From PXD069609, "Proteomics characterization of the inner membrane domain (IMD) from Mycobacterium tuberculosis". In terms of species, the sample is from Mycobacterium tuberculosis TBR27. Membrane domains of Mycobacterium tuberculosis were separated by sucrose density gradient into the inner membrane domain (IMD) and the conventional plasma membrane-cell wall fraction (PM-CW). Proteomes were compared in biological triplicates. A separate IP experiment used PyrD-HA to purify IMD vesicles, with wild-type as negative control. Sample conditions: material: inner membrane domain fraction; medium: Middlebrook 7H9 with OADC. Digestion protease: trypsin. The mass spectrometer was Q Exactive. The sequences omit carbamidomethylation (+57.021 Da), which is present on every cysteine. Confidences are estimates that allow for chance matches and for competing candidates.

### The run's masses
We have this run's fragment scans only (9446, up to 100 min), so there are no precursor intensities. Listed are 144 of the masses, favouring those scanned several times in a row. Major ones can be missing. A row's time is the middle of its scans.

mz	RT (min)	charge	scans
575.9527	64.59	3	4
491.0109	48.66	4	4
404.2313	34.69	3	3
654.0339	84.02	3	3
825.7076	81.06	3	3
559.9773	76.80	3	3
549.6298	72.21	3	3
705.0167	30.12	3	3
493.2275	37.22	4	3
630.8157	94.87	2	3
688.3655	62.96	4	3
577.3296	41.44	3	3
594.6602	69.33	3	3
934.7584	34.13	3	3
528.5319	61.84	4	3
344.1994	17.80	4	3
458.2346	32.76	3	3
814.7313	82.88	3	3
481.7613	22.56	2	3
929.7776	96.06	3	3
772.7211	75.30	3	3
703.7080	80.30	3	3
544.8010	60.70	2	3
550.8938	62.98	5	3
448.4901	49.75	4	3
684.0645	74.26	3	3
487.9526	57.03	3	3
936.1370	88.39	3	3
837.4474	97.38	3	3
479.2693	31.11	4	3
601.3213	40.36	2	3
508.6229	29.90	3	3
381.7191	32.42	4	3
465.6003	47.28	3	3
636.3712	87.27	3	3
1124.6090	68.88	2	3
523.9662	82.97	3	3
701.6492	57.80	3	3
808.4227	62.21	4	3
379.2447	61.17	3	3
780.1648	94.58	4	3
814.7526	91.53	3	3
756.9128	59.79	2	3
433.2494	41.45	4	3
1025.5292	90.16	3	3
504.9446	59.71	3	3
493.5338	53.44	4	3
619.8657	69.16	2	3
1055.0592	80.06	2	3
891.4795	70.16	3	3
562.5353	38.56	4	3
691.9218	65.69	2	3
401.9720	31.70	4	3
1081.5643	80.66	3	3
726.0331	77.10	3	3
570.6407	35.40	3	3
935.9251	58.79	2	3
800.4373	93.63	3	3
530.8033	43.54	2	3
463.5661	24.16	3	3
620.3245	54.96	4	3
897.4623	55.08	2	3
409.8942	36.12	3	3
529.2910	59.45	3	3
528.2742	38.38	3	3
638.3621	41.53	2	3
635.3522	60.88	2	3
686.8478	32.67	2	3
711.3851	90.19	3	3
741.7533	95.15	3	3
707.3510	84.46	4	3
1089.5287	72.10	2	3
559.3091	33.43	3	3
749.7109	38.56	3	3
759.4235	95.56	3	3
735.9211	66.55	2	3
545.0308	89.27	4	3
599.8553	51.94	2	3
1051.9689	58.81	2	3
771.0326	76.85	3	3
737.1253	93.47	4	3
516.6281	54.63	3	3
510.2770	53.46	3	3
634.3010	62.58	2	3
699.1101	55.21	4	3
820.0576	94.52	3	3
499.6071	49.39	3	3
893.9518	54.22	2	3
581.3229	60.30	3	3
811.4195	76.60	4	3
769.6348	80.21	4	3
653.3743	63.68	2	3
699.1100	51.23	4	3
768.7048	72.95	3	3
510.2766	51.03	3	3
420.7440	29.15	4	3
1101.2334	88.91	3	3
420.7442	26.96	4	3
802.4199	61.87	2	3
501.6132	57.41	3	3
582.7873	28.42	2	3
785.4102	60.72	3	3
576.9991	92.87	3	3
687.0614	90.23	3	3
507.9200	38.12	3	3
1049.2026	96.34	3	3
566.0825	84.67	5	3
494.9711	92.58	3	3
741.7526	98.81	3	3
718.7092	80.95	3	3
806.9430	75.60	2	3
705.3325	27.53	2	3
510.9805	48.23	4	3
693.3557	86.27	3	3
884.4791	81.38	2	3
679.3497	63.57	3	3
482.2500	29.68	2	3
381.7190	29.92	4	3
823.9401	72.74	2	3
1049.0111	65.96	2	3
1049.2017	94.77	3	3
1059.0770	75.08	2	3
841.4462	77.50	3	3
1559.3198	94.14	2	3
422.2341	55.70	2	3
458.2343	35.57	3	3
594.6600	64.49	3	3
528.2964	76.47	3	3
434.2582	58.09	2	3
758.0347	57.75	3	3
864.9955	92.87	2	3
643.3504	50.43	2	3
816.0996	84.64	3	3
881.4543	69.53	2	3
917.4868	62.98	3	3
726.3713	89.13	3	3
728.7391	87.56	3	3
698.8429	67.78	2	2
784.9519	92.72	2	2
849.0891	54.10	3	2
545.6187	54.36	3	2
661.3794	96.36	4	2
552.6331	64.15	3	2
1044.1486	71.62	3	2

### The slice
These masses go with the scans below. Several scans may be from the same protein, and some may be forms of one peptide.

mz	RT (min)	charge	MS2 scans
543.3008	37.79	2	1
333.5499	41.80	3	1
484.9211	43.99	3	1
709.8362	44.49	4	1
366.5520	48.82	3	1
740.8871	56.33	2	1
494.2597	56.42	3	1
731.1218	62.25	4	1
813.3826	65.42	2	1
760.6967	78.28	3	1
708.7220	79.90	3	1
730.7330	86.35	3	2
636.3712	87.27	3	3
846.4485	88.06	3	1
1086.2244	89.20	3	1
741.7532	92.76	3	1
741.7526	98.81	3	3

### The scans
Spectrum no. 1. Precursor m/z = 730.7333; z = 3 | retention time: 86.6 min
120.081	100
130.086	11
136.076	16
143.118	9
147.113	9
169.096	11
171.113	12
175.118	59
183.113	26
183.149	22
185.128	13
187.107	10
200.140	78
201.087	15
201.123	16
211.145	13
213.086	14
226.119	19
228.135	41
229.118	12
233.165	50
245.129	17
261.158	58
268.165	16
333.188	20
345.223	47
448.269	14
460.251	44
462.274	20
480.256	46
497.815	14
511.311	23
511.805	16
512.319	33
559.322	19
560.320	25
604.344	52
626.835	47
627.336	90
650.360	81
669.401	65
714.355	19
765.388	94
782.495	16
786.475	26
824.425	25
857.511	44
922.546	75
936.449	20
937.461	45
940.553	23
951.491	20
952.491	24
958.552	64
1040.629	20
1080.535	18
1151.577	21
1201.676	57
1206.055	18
Annotation:
| m/z | ion |
|---|---|
| 120.08 | immonium F |
| 175.12 | y1 |
| 333.19 | y3 |
| 462.27 | b10-NH3++ |
| 480.26 | y4 |
| 511.31 | b11-H2O++ |
| 511.81 | b11-NH3++ |
| 650.36 | y6 |
| 669.40 | b7 |
| 765.39 | y7 |
| 782.50 | b8 |
| 922.55 | b10-H2O |
| 940.55 | b10 |
| 951.49 | y9 |
| 952.49 | y20-NH3++ |
| 1080.54 | y10 |
| 1151.58 | y11 |
Putative peptide: RLGLTGALGTVAESVDGIFTGR
Confidence in the match: confident
Other candidates: none
From: Phosphoserine phosphatase SerB1 (serB1, P9WGJ3)

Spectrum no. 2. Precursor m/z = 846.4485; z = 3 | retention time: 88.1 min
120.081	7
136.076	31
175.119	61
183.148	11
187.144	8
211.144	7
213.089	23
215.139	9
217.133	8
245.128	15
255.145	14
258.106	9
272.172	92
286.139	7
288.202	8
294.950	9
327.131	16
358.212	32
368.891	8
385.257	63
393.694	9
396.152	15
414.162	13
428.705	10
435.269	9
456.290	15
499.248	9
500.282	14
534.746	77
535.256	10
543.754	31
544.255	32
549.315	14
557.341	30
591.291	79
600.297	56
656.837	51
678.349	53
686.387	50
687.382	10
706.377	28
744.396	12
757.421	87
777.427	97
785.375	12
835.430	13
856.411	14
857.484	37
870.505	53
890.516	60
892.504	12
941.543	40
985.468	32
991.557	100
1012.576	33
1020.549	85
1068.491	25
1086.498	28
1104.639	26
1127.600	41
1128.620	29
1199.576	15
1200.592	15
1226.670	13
Annotation:
| m/z | ion |
|---|---|
| 120.08 | immonium F |
| 136.08 | immonium Y |
| 175.12 | y1 |
| 288.20 | y2 |
| 327.13 | PDN internal |
| 358.21 | PFL internal |
| 414.16 | PDNS internal |
| 435.27 | y3 |
| 500.28 | b5 |
| 549.32 | y4 |
| 678.35 | y5 |
| 744.40 | b7 |
| 777.43 | y6 |
| 857.48 | b8 |
| 890.52 | y7 |
| 991.56 | y8 |
| 1020.55 | b9 |
| 1104.64 | y9 |
Putative peptide: KSVGQPFLYPDNSLTLVENFLR
Confidence in the match: confident
Other candidates: none
From: Citrate synthase 1 (gltA2, P9WPD5)

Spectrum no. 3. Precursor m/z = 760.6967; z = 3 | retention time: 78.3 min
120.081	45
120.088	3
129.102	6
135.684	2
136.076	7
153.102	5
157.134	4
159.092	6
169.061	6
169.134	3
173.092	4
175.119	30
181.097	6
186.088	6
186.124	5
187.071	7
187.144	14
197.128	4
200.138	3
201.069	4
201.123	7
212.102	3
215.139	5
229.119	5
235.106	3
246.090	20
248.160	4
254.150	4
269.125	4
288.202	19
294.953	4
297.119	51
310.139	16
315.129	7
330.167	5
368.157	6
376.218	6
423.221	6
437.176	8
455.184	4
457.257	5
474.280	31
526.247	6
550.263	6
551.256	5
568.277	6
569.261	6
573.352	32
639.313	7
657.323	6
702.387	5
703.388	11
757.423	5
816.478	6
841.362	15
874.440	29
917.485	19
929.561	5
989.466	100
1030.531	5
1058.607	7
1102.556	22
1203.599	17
Annotation:
| m/z | ion |
|---|---|
| 120.08 | immonium F |
| 159.09 | immonium W |
| 169.06 | b2-H2O |
| 173.09 | AT internal |
| 175.12 | y1 |
| 186.09 | GQ internal |
| 187.07 | b2 |
| 187.14 | TI-CO internal |
| 197.13 | TI-H2O internal |
| 201.12 | SL internal |
| 215.14 | TI internal |
| 229.12 | ID internal |
| 235.11 | SF internal |
| 288.20 | y2 |
| 297.12 | b3-H2O |
| 315.13 | b3 |
| 330.17 | TID internal |
| 368.16 | b4-H2O |
| 455.18 | b5-H2O |
| 457.26 | y3-NH3 |
| 474.28 | y3 |
| 568.28 | b6-H2O |
| 569.26 | b6-NH3 |
| 573.35 | y4 |
| 639.31 | b7-H2O |
| 657.32 | b7 |
| 702.39 | y5 |
| 841.36 | b9-H2O |
| 874.44 | y7 |
| 989.47 | y8 |
| 1102.56 | y9 |
| 1203.60 | y10 |
Putative peptide: EGQASLADSFATIDDGEVWLR
Confidence in the match: confident
Other candidates: none
From: SsrA-binding protein (smpB, P9WGD3)

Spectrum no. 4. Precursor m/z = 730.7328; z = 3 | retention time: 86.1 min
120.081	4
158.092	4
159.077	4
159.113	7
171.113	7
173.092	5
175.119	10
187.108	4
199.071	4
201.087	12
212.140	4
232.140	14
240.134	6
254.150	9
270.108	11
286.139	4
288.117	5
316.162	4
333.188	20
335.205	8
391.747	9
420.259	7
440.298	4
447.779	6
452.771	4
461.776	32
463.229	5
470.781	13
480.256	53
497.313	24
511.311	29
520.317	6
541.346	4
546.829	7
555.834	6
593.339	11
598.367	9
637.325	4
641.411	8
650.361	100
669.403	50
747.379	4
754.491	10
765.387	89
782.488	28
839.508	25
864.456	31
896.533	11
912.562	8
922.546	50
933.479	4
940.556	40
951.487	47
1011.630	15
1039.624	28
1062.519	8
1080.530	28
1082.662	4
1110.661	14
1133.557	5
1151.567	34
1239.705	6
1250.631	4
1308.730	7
The same precursor as scan 1. The peaks in common include scan 1's y1, y3, y4, y6, y7, y9, y10 and y11.
Annotation:
| m/z | ion |
|---|---|
| 120.08 | immonium F |
| 158.09 | y1-NH3 |
| 159.08 | TG internal |
| 159.11 | SV-CO internal |
| 171.11 | LG internal |
| 173.09 | AE-CO internal |
| 175.12 | y1 |
| 187.11 | SV internal |
| 201.09 | AE internal |
| 212.14 | b4-NH3++ |
| 232.14 | y2 |
| 270.11 | AES-H2O internal |
| 286.14 | DGI internal |
| 288.12 | AES internal |
| 316.16 | y3-NH3 |
| 333.19 | y3 |
| 335.21 | b7++ |
| 391.75 | b8++ |
| 420.26 | b9++ |
| 440.30 | b4 |
| 461.78 | b10-H2O++ |
| 463.23 | y4-NH3 |
| 470.78 | b10++ |
| 480.26 | y4 |
| 511.31 | b11-H2O++ |
| 520.32 | b11++ |
| 541.35 | b5 |
| 546.83 | b12-H2O++ |
| 555.83 | b12++ |
| 593.34 | y5 |
| 598.37 | b6 |
| 641.41 | a7 |
| 650.36 | y6 |
| 669.40 | b7 |
| 747.38 | y7-H2O |
| 754.49 | a8 |
| 765.39 | y7 |
| 782.49 | b8 |
| 839.51 | b9 |
| 864.46 | y8 |
| 912.56 | a10 |
| 922.55 | b10-H2O |
| 933.48 | y9-H2O |
| 940.56 | b10 |
| 951.49 | y9 |
| 1011.63 | a11 |
| 1039.62 | b11 |
| 1062.52 | y10-H2O |
| 1080.53 | y10 |
| 1082.66 | a12 |
| 1110.66 | b12 |
| 1133.56 | y11-H2O |
| 1151.57 | y11 |
| 1239.71 | b13 |
| 1250.63 | y12 |
| 1308.73 | b14-H2O |
Putative peptide: RLGLTGALGTVAESVDGIFTGR
Confidence in the match: confident
Other candidates: none
From: Phosphoserine phosphatase SerB1 (serB1, P9WGJ3)

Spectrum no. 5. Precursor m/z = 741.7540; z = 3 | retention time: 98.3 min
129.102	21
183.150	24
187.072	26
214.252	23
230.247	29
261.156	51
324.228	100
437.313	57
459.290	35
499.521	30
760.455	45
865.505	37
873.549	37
Annotation:
| m/z | ion |
|---|---|
| 129.10 | y1-H2O |
| 183.15 | a2 |
| 187.07 | EG internal |
| 261.16 | y2 |
| 324.23 | b3 |
| 437.31 | b4 |
| 459.29 | y4 |
| 760.46 | y7 |
| 865.51 | b8 |
| 873.55 | y8 |
Putative peptide: PLLIIAEDVEGEALSTLVVNK
Confidence in the match: probable
Other candidates: none

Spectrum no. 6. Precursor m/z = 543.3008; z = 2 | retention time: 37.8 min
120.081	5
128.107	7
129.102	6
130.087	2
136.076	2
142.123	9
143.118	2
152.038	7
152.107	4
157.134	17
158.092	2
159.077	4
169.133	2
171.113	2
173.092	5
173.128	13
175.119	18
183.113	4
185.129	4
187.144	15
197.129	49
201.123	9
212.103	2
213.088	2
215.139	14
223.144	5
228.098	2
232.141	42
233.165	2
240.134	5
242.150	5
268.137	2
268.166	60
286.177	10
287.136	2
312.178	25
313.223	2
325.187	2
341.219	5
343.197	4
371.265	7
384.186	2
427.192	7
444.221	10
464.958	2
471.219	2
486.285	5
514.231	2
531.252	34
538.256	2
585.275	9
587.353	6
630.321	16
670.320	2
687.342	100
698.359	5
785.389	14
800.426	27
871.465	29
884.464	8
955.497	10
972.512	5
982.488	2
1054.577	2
Annotation:
| m/z | ion |
|---|---|
| 158.09 | y1-NH3 |
| 175.12 | y1 |
| 187.14 | a2 |
| 197.13 | b2-H2O |
| 215.14 | b2 |
| 341.22 | LGVA internal |
| 427.19 | y4-NH3 |
| 444.22 | y4 |
| 514.23 | y5-NH3 |
| 531.25 | y5 |
| 871.47 | y9 |
| 972.51 | y10 |
Putative peptide: LTLGVASDGPR
Confidence in the match: probable
Other candidates: none
From: Oxidoreductase (CAB90_03448, A0A2I7WBH7)

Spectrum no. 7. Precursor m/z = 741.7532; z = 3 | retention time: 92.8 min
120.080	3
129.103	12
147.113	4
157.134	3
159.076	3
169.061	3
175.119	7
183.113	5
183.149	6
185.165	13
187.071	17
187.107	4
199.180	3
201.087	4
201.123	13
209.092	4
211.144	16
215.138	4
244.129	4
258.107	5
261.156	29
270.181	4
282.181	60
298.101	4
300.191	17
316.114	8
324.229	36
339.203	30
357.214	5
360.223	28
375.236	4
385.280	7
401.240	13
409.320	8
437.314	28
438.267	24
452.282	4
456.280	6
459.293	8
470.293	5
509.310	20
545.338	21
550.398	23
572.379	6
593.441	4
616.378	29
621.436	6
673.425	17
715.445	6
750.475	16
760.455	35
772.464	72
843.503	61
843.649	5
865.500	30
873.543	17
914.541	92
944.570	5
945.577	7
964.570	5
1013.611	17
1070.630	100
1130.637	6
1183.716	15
The same precursor as scan 5, but 6 min earlier. Shared peaks include scan 5's b3, b4, b8, y2, y4, y7 and y8.
Annotation:
| m/z | ion |
|---|---|
| 129.10 | y1-H2O |
| 147.11 | y1 |
| 183.15 | a2 |
| 211.14 | b2 |
| 244.13 | y2-NH3 |
| 258.11 | GEA internal |
| 261.16 | y2 |
| 298.10 | AED-H2O internal |
| 316.11 | AED internal |
| 324.23 | b3 |
| 360.22 | y3 |
| 401.24 | STLV internal |
| 409.32 | a4 |
| 437.31 | b4 |
| 459.29 | y4 |
| 550.40 | b5 |
| 572.38 | y5 |
| 593.44 | a6 |
| 621.44 | b6 |
| 673.43 | y6 |
| 750.48 | b7 |
| 760.46 | y7 |
| 865.50 | b8 |
| 873.54 | y8 |
| 944.57 | y9 |
| 964.57 | b9 |
| 1130.64 | y11 |
Putative peptide: PLLIIAEDVEGEALSTLVVNK
Confidence in the match: probable
Other candidates: none
Probable second peptide in the scan: LSVIGVAAGVAGLLSR/2 at m/z 741.95, with y1 175.12, b2 201.12, b3 300.19, y3 375.24, b5 470.29, y5 545.34, y6 616.38, y7 715.45, y8 772.46, y9 843.50, y10 914.54, y11 1013.61, y12 1070.63, y13 1183.72

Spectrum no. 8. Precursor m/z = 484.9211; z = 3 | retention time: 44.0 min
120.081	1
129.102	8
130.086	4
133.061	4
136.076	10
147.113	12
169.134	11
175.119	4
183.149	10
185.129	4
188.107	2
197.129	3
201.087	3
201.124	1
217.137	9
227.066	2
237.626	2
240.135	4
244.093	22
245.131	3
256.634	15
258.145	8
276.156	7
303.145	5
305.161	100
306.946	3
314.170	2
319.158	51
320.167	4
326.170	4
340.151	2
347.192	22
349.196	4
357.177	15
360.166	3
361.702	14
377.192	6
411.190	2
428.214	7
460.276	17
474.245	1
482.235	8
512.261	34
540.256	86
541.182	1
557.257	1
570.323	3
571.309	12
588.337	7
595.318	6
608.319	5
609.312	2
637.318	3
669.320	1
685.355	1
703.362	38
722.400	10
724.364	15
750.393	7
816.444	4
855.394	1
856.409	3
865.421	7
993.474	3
Annotation:
| m/z | ion |
|---|---|
| 129.10 | y1-H2O |
| 130.09 | y1-NH3 |
| 136.08 | immonium Y |
| 147.11 | y1 |
| 185.13 | LA internal |
| 201.09 | AE internal |
| 244.09 | DQ internal |
| 258.15 | y2-H2O |
| 276.16 | y2 |
| 303.15 | b2-NH3 |
| 314.17 | LAE internal |
| 319.16 | b5++ |
| 320.17 | b2 |
| 326.17 | PID internal |
| 347.19 | y3 |
| 349.20 | a3 |
| 357.18 | IDQ internal |
| 360.17 | b3-NH3 |
| 377.19 | b3 |
| 428.21 | DQLA internal |
| 460.28 | y4 |
| 474.25 | RGYP internal |
| 512.26 | a4 |
| 540.26 | b4 |
| 570.32 | y5-H2O |
| 571.31 | y5-NH3 |
| 588.34 | y5 |
| 685.36 | y6-H2O |
| 703.36 | y6 |
| 722.40 | a6 |
| 750.39 | b6 |
| 816.44 | y7 |
| 865.42 | b7 |
| 993.47 | b8 |
Putative peptide: YRGYPIDQLAEK
Confidence in the match: confident
Other candidates: none
From: Citrate synthase 1 (gltA2, P9WPD5)

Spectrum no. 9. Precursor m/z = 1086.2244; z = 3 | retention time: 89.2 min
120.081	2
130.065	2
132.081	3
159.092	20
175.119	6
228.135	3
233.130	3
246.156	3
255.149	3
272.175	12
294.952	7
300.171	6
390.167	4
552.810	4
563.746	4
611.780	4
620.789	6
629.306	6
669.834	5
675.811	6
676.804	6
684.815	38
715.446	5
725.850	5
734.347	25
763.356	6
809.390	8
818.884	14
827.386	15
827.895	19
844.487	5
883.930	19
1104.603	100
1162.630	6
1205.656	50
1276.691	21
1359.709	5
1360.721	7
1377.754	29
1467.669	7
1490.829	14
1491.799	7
Annotation:
| m/z | ion |
|---|---|
| 159.09 | immonium W |
| 175.12 | y1 |
| 228.14 | QV internal |
| 246.16 | y2 |
| 272.18 | WL-CO internal |
| 300.17 | WL internal |
| 390.17 | PYE internal |
| 552.81 | y10++ |
| 611.78 | b11-H2O++ |
| 620.79 | b11++ |
| 675.81 | b12-H2O++ |
| 684.82 | b12++ |
| 715.45 | y7 |
| 734.35 | b13++ |
| 818.88 | b14-NH3++ |
| 827.39 | b14++ |
| 827.90 | b14++ M+1 |
| 844.49 | y8 |
| 883.93 | b15++ |
| 1104.60 | y10 |
| 1205.66 | y11 |
| 1276.69 | y12 |
| 1359.71 | y13-H2O |
| 1360.72 | y13-NH3 |
| 1377.75 | y13 |
| 1467.67 | b13 |
| 1490.83 | y14 |
Putative peptide: ELTQM[Oxidation]HLDAGQQVWLITATPYELAATIAR
Confidence in the match: probable
Other candidates: none
From: Phosphoserine phosphatase SerB1 (serB1, P9WGJ3)

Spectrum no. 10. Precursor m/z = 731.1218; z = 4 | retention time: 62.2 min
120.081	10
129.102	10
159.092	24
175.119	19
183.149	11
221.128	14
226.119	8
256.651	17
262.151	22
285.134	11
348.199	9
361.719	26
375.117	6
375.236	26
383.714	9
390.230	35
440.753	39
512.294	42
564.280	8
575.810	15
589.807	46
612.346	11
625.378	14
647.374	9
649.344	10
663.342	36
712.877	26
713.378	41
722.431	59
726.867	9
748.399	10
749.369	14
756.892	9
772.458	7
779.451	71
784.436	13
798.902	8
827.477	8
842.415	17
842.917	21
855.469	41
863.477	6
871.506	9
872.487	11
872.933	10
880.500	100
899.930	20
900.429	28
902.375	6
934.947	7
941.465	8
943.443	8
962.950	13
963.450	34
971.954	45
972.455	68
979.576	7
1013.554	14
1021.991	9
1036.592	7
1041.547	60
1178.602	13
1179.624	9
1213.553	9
Annotation:
| m/z | ion |
|---|---|
| 120.08 | immonium F |
| 159.09 | immonium W |
| 175.12 | y1 |
| 256.65 | y4++ |
| 262.15 | y2 |
| 285.13 | HF internal |
| 348.20 | b6-H2O++ |
| 361.72 | y6++ |
| 375.12 | SGDD internal |
| 375.24 | y3 |
| 383.71 | b7-H2O++ |
| 390.23 | y7++ |
| 440.75 | y8++ |
| 512.29 | y4 |
| 589.81 | b10++ |
| 612.35 | b5 |
| 625.38 | y5 |
| 663.34 | b11++ |
| 712.88 | b12++ |
| 713.38 | b12++ M+1 |
| 722.43 | y6 |
| 726.87 | p-NH3++++ |
| 749.37 | y15++ |
| 779.45 | y7 |
| 784.44 | b7 |
| 798.90 | y16++ |
| 827.48 | a8 |
| 842.42 | b15++ |
| 842.92 | b15++ M+1 |
| 855.47 | b8 |
| 863.48 | y8-NH3 |
| 880.50 | y8 |
| 899.93 | b16++ |
| 900.43 | b16++ M+1 |
| 943.44 | b17++ |
| 962.95 | b18-H2O++ |
| 963.45 | b18-NH3++ |
| 971.95 | b18++ |
| 972.46 | b18++ M+1 |
| 979.58 | y9 |
| 1013.55 | a9 |
| 1036.59 | y10 |
| 1041.55 | b9 |
| 1178.60 | b10 |
| 1179.62 | b10 M+1 |
Putative peptide: RIENVTAAWHFVSGDDSGVTGPLHISR
Confidence in the match: confident
Other candidates: none
From: Uncharacterized GMC-type oxidoreductase Rv1279 (Rv1279, P9WMV5)

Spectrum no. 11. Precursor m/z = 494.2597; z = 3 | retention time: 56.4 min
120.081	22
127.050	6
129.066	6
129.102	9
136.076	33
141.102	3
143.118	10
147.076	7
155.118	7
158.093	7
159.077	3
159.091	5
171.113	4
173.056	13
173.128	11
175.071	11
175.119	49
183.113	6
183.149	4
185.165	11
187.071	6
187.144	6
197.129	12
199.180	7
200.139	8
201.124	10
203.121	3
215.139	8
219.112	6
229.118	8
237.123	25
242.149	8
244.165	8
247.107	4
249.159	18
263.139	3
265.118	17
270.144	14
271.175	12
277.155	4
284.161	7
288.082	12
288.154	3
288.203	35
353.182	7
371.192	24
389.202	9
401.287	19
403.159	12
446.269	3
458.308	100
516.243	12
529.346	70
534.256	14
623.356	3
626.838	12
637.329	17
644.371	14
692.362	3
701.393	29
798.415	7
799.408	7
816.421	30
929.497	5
Annotation:
| m/z | ion |
|---|---|
| 129.07 | AG internal |
| 136.08 | immonium Y |
| 143.12 | GI-CO internal |
| 147.08 | a2 |
| 158.09 | y1-NH3 |
| 159.08 | DA-CO internal |
| 171.11 | GI internal |
| 173.06 | DG internal |
| 173.13 | SI-CO internal |
| 175.07 | b2 |
| 175.12 | y1 |
| 183.11 | SI-H2O internal |
| 187.07 | DA internal |
| 187.14 | IT-CO internal |
| 197.13 | IT-H2O internal |
| 201.12 | SI internal |
| 215.14 | IT internal |
| 229.12 | ID internal |
| 237.12 | TY-CO internal |
| 242.15 | AGI internal |
| 247.11 | TY-H2O internal |
| 249.16 | YI-CO internal |
| 265.12 | TY internal |
| 270.14 | b3-H2O |
| 271.18 | y2-NH3 |
| 277.16 | YI internal |
| 288.08 | DGD internal |
| 288.15 | b3 |
| 288.20 | y2 |
| 371.19 | b4-H2O |
| 389.20 | b4 |
| 401.29 | y3 |
| 458.31 | y4 |
| 529.35 | y5 |
| 534.26 | b5-H2O |
| 644.37 | y6 |
| 701.39 | y7 |
| 798.42 | y8-H2O |
| 799.41 | y8-H2O M+1 |
| 816.42 | y8 |
| 929.50 | y9 |
Putative peptide: SSITYIDGDAGILR
Confidence in the match: confident
Other candidates: none
From: Citrate synthase 1 (gltA2, P9WPD5)

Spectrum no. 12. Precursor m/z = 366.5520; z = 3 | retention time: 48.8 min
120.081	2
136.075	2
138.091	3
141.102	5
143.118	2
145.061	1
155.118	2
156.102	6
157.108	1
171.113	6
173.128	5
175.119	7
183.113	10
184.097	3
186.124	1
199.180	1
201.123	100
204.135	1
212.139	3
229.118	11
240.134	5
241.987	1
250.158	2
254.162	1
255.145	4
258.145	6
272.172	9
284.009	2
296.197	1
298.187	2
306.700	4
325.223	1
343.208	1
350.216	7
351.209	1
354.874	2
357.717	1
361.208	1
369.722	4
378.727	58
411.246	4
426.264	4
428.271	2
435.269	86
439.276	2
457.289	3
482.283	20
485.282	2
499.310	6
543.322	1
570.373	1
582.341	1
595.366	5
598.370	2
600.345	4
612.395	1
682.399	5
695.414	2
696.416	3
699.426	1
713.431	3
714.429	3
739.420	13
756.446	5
Annotation:
| m/z | ion |
|---|---|
| 143.12 | LG-CO internal |
| 145.06 | GS internal |
| 157.11 | y1-H2O |
| 171.11 | LG internal |
| 175.12 | y1 |
| 201.12 | a2 |
| 229.12 | b2 |
| 240.13 | LGS-H2O internal |
| 250.16 | y4++ |
| 254.16 | y2-H2O |
| 255.15 | y2-NH3 |
| 258.15 | LGS internal |
| 272.17 | y2 |
| 298.19 | y5-NH3++ |
| 306.70 | y5++ |
| 350.22 | y6++ |
| 369.72 | y7-H2O++ |
| 378.73 | y7++ |
| 411.25 | y3-NH3 |
| 426.26 | y8-H2O++ |
| 428.27 | y3 |
| 435.27 | y8++ |
| 482.28 | y4-NH3 |
| 499.31 | y4 |
| 595.37 | y5-NH3 |
| 612.40 | y5 |
| 682.40 | y6-NH3 |
| 699.43 | y6 |
| 739.42 | y7-NH3 |
| 756.45 | y7 |
Putative peptide: DLLGSIARPR
Confidence in the match: confident
Other candidates: none
From: Uncharacterized GMC-type oxidoreductase Rv1279 (Rv1279, P9WMV5)

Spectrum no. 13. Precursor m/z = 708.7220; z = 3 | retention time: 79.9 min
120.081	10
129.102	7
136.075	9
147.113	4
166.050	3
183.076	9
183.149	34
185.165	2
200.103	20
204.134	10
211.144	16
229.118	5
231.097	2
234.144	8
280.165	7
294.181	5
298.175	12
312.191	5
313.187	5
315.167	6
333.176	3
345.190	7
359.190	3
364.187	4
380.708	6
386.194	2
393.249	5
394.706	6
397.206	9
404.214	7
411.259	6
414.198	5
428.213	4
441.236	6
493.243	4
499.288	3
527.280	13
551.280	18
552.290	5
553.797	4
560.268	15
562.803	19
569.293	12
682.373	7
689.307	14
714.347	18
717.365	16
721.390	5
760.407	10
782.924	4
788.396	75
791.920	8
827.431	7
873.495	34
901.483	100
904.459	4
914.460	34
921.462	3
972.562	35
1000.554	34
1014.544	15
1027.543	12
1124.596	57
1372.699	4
Annotation:
| m/z | ion |
|---|---|
| 120.08 | immonium F |
| 129.10 | y1-H2O |
| 136.08 | immonium Y |
| 147.11 | y1 |
| 183.15 | PL-CO internal |
| 204.13 | y2 |
| 211.14 | PL internal |
| 280.17 | PLS-H2O internal |
| 298.18 | PLS internal |
| 315.17 | y3-H2O |
| 333.18 | y3 |
| 359.19 | b6++ |
| 364.19 | SLY internal |
| 394.71 | b7++ |
| 404.21 | y4 |
| 411.26 | PLSL internal |
| 551.28 | y5 |
| 552.29 | b5-H2O |
| 553.80 | y10-H2O++ |
| 562.80 | y10++ |
| 714.35 | y6 |
| 717.37 | b6 |
| 721.39 | PLSLYF internal |
| 760.41 | a7 |
| 788.40 | b7 |
| 827.43 | y7 |
| 873.50 | a8 |
| 901.48 | b8 |
| 914.46 | y8 |
| 972.56 | a9 |
| 1000.55 | b9 |
| 1027.54 | y9 |
| 1124.60 | y10 |
Putative peptide: IREGNFALVPLSLYFAEGK
Confidence in the match: confident
Other candidates: none
From: SsrA-binding protein (smpB, P9WGD3)

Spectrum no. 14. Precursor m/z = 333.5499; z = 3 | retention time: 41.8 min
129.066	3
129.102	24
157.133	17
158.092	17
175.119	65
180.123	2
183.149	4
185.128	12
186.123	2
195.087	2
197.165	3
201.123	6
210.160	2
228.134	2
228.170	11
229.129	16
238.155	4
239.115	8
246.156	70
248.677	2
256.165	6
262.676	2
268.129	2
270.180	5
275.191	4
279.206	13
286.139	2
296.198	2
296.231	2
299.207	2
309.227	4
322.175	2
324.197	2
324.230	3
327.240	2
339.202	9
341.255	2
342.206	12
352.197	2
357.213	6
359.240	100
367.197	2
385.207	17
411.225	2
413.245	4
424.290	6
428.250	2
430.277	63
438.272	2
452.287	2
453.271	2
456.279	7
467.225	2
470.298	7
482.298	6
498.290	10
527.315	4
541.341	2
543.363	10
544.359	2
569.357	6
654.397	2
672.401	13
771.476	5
Annotation:
| m/z | ion |
|---|---|
| 157.13 | LA-CO internal |
| 158.09 | y1-NH3 |
| 175.12 | y1 |
| 180.12 | y3++ |
| 185.13 | LA internal |
| 210.16 | b2-H2O |
| 228.17 | b2 |
| 229.13 | y2-NH3 |
| 246.16 | y2 |
| 256.17 | ALA internal |
| 309.23 | b3-H2O |
| 324.20 | VEL-H2O internal |
| 327.24 | b3 |
| 339.20 | KVE-H2O internal |
| 342.21 | VEL internal |
| 357.21 | KVE internal |
| 359.24 | y3 |
| 413.25 | y4-NH3 |
| 430.28 | y4 |
| 438.27 | b4-H2O |
| 456.28 | b4 |
| 470.30 | KVEL internal |
| 543.36 | y5 |
| 544.36 | y5 M+1 |
| 569.36 | b5 |
| 654.40 | y6-H2O |
| 672.40 | y6 |
| 771.48 | y7 |
Putative peptide: VKVELALAR
Confidence in the match: confident
Other candidates: none
From: SsrA-binding protein (smpB, P9WGD3)

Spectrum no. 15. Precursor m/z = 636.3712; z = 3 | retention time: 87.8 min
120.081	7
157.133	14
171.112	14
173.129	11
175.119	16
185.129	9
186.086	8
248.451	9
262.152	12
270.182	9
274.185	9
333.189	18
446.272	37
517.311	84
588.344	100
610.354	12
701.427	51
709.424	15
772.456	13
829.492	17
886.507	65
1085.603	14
Annotation:
| m/z | ion |
|---|---|
| 157.13 | AL-CO internal |
| 171.11 | b2 |
| 175.12 | y1 |
| 185.13 | AL internal |
| 186.09 | AGG internal |
| 262.15 | y2 |
| 270.18 | b3 |
| 333.19 | y3 |
| 446.27 | y4 |
| 517.31 | y5 |
| 588.34 | y6 |
| 701.43 | y7 |
| 709.42 | b8 |
| 772.46 | y8 |
| 829.49 | y9 |
| 886.51 | y10 |
| 1085.60 | y13 |
Putative peptide: IGVPSALALGAAGGALAALASR
Confidence in the match: confident
Other candidates: none
From: Phosphoserine phosphatase SerB1 (serB1, P9WGJ3)

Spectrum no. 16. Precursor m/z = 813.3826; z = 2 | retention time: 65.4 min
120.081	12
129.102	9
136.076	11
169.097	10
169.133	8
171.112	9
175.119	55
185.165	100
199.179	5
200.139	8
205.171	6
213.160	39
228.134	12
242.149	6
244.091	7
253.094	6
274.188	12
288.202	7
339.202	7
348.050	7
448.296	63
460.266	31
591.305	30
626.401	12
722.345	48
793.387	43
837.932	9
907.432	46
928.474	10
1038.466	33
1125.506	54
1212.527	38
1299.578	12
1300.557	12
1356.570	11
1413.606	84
Annotation:
| m/z | ion |
|---|---|
| 171.11 | LG internal |
| 175.12 | y1 |
| 185.17 | a2 |
| 213.16 | b2 |
| 228.13 | LGG internal |
| 274.19 | y2 |
| 460.27 | y3 |
| 591.31 | y4 |
| 722.35 | y5 |
| 793.39 | y6 |
| 907.43 | y7 |
| 1038.47 | y8 |
| 1125.51 | y9 |
| 1212.53 | y10 |
| 1299.58 | y11 |
| 1356.57 | y12 |
| 1413.61 | y13 |
Putative peptide: VLGGSSSMNAMMWVR
Confidence in the match: confident
Other candidates: none
From: Uncharacterized GMC-type oxidoreductase Rv1279 (Rv1279, P9WMV5)

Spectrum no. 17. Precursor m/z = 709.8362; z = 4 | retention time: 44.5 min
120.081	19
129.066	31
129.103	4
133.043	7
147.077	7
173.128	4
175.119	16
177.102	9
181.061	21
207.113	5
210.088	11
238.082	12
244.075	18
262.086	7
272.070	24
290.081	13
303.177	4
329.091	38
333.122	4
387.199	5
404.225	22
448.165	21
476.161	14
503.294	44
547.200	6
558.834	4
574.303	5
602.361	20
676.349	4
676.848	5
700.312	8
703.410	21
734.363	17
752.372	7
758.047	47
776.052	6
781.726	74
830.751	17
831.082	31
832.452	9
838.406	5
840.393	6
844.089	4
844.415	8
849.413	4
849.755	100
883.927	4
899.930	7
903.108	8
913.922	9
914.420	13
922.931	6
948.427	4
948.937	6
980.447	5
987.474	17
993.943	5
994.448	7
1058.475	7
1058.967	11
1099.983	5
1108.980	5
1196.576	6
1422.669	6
Annotation:
| m/z | ion |
|---|---|
| 120.08 | immonium F |
| 133.04 | immonium C(cam) |
| 175.12 | y1 |
| 262.09 | a2 |
| 272.07 | b2-H2O |
| 290.08 | b2 |
| 303.18 | y2 |
| 329.09 | b3-H2O |
| 387.20 | y3-NH3 |
| 404.23 | y3 |
| 476.16 | b4-H2O |
| 503.29 | y4 |
| 547.20 | b5-H2O |
| 602.36 | y5 |
| 703.41 | y6 |
| 734.36 | y19+++ |
| 758.05 | y20+++ |
| 781.73 | y21+++ |
| 830.75 | y22+++ |
| 831.08 | y22+++ M+1 |
| 832.45 | y7 |
| 840.39 | b16-H2O++ |
| 849.76 | y23+++ |
| 903.11 | y24+++ |
| 913.92 | b17-H2O++ |
| 914.42 | b17-NH3++ |
| 922.93 | b17++ |
| 987.47 | y17++ |
| 993.94 | b18-H2O++ |
| 994.45 | b18-H2O++ M+1 |
| 1108.98 | b20-H2O++ |
| 1196.58 | y10 |
| 1422.67 | y12 |
Putative peptide: ECGFAAARPNSPRPEGFCETVVTQR
Confidence in the match: confident
Other candidates: none
From: Uncharacterized GMC-type oxidoreductase Rv1279 (Rv1279, P9WMV5)

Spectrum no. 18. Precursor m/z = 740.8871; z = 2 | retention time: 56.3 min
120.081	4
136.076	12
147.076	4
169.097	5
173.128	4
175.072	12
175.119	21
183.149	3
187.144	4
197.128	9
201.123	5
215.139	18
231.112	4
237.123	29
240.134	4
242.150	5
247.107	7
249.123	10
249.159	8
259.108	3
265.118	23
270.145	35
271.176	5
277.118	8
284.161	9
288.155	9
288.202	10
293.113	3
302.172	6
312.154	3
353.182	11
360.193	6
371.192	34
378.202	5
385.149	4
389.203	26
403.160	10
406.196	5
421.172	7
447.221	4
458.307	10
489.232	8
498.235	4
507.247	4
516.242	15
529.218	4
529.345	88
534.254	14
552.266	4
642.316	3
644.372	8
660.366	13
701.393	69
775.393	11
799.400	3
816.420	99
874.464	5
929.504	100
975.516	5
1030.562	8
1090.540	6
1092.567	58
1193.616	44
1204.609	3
Same neutral mass as scan 11, in a different charge state and at about the same time. Shared peaks include that scan's y1, y2, y4, y5, y6, y7, y8 and y9.
Annotation:
| m/z | ion |
|---|---|
| 136.08 | immonium Y |
| 147.08 | a2 |
| 173.13 | SI-CO internal |
| 175.07 | b2 |
| 175.12 | y1 |
| 187.14 | IT-CO internal |
| 197.13 | IT-H2O internal |
| 201.12 | SI internal |
| 215.14 | IT internal |
| 237.12 | TY-CO internal |
| 242.15 | AGI internal |
| 247.11 | TY-H2O internal |
| 265.12 | TY internal |
| 270.15 | b3-H2O |
| 271.18 | y2-NH3 |
| 284.16 | SIT-H2O internal |
| 288.16 | b3 |
| 288.20 | y2 |
| 302.17 | SIT internal |
| 360.19 | ITY-H2O internal |
| 371.19 | b4-H2O |
| 378.20 | ITY internal |
| 389.20 | b4 |
| 458.31 | y4 |
| 529.35 | y5 |
| 534.25 | b5-H2O |
| 552.27 | b5 |
| 644.37 | y6 |
| 701.39 | y7 |
| 799.40 | y8-NH3 |
| 816.42 | y8 |
| 929.50 | y9 |
| 1092.57 | y10 |
Putative peptide: SSITYIDGDAGILR
Confidence in the match: confident
Other candidates: none
From: Citrate synthase 1 (gltA2, P9WPD5)
Probable second peptide in the scan: EFLDTVDGSVIER/2 at m/z 740.37, with b2 277.12, y6 660.37, y7 775.39, y8 874.46, y9 975.52, y10 1090.54

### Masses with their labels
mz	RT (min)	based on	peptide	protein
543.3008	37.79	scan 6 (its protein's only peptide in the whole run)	LTLGVASDGPR	Oxidoreductase (A0A2I7WBH7) (rests on one peptide)
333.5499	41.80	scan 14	VKVELALAR	smpB
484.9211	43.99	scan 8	YRGYPIDQLAEK	gltA2
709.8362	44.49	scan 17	ECGFAAARPNSPRPEGFCETVVTQR	Rv1279
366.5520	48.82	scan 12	DLLGSIARPR	Rv1279
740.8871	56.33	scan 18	SSITYIDGDAGILR	gltA2
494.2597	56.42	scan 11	SSITYIDGDAGILR	gltA2
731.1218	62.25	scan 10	RIENVTAAWHFVSGDDSGVTGPLHISR	Rv1279
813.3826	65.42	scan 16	VLGGSSSMNAMMWVR	Rv1279
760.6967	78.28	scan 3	EGQASLADSFATIDDGEVWLR	smpB
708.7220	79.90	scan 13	IREGNFALVPLSLYFAEGK	smpB
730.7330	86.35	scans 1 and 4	RLGLTGALGTVAESVDGIFTGR	serB1
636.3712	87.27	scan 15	IGVPSALALGAAGGALAALASR	serB1
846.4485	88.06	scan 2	KSVGQPFLYPDNSLTLVENFLR	gltA2
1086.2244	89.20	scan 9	ELTQM[Oxidation]HLDAGQQVWLITATPYELAATIAR	serB1
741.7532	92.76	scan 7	PLLIIAEDVEGEALSTLVVNK	-
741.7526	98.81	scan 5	PLLIIAEDVEGEALSTLVVNK	-

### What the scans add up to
- Scans 1, 4, 9 and 15: 3 peptides of Phosphoserine phosphatase SerB1 (serB1, P9WGJ3). These scans cover residues 153-203 and 283-304 of its 308 residues.
- Scans 2, 8, 11 and 18: 3 peptides of Citrate synthase 1 (gltA2, P9WPD5). These scans cover residues 57-82 and 181-202 of its 431 residues.
- Scans 3, 13 and 14: 3 peptides of SsrA-binding protein (smpB, P9WGD3). These scans cover residues 44-64 and 101-128 of its 160 residues.
- Scans 10, 12, 16 and 17: 4 peptides of Uncharacterized GMC-type oxidoreductase Rv1279 (Rv1279, P9WMV5). These scans cover residues 83-97, 125-151, 168-192 and 436-445 of its 528 residues.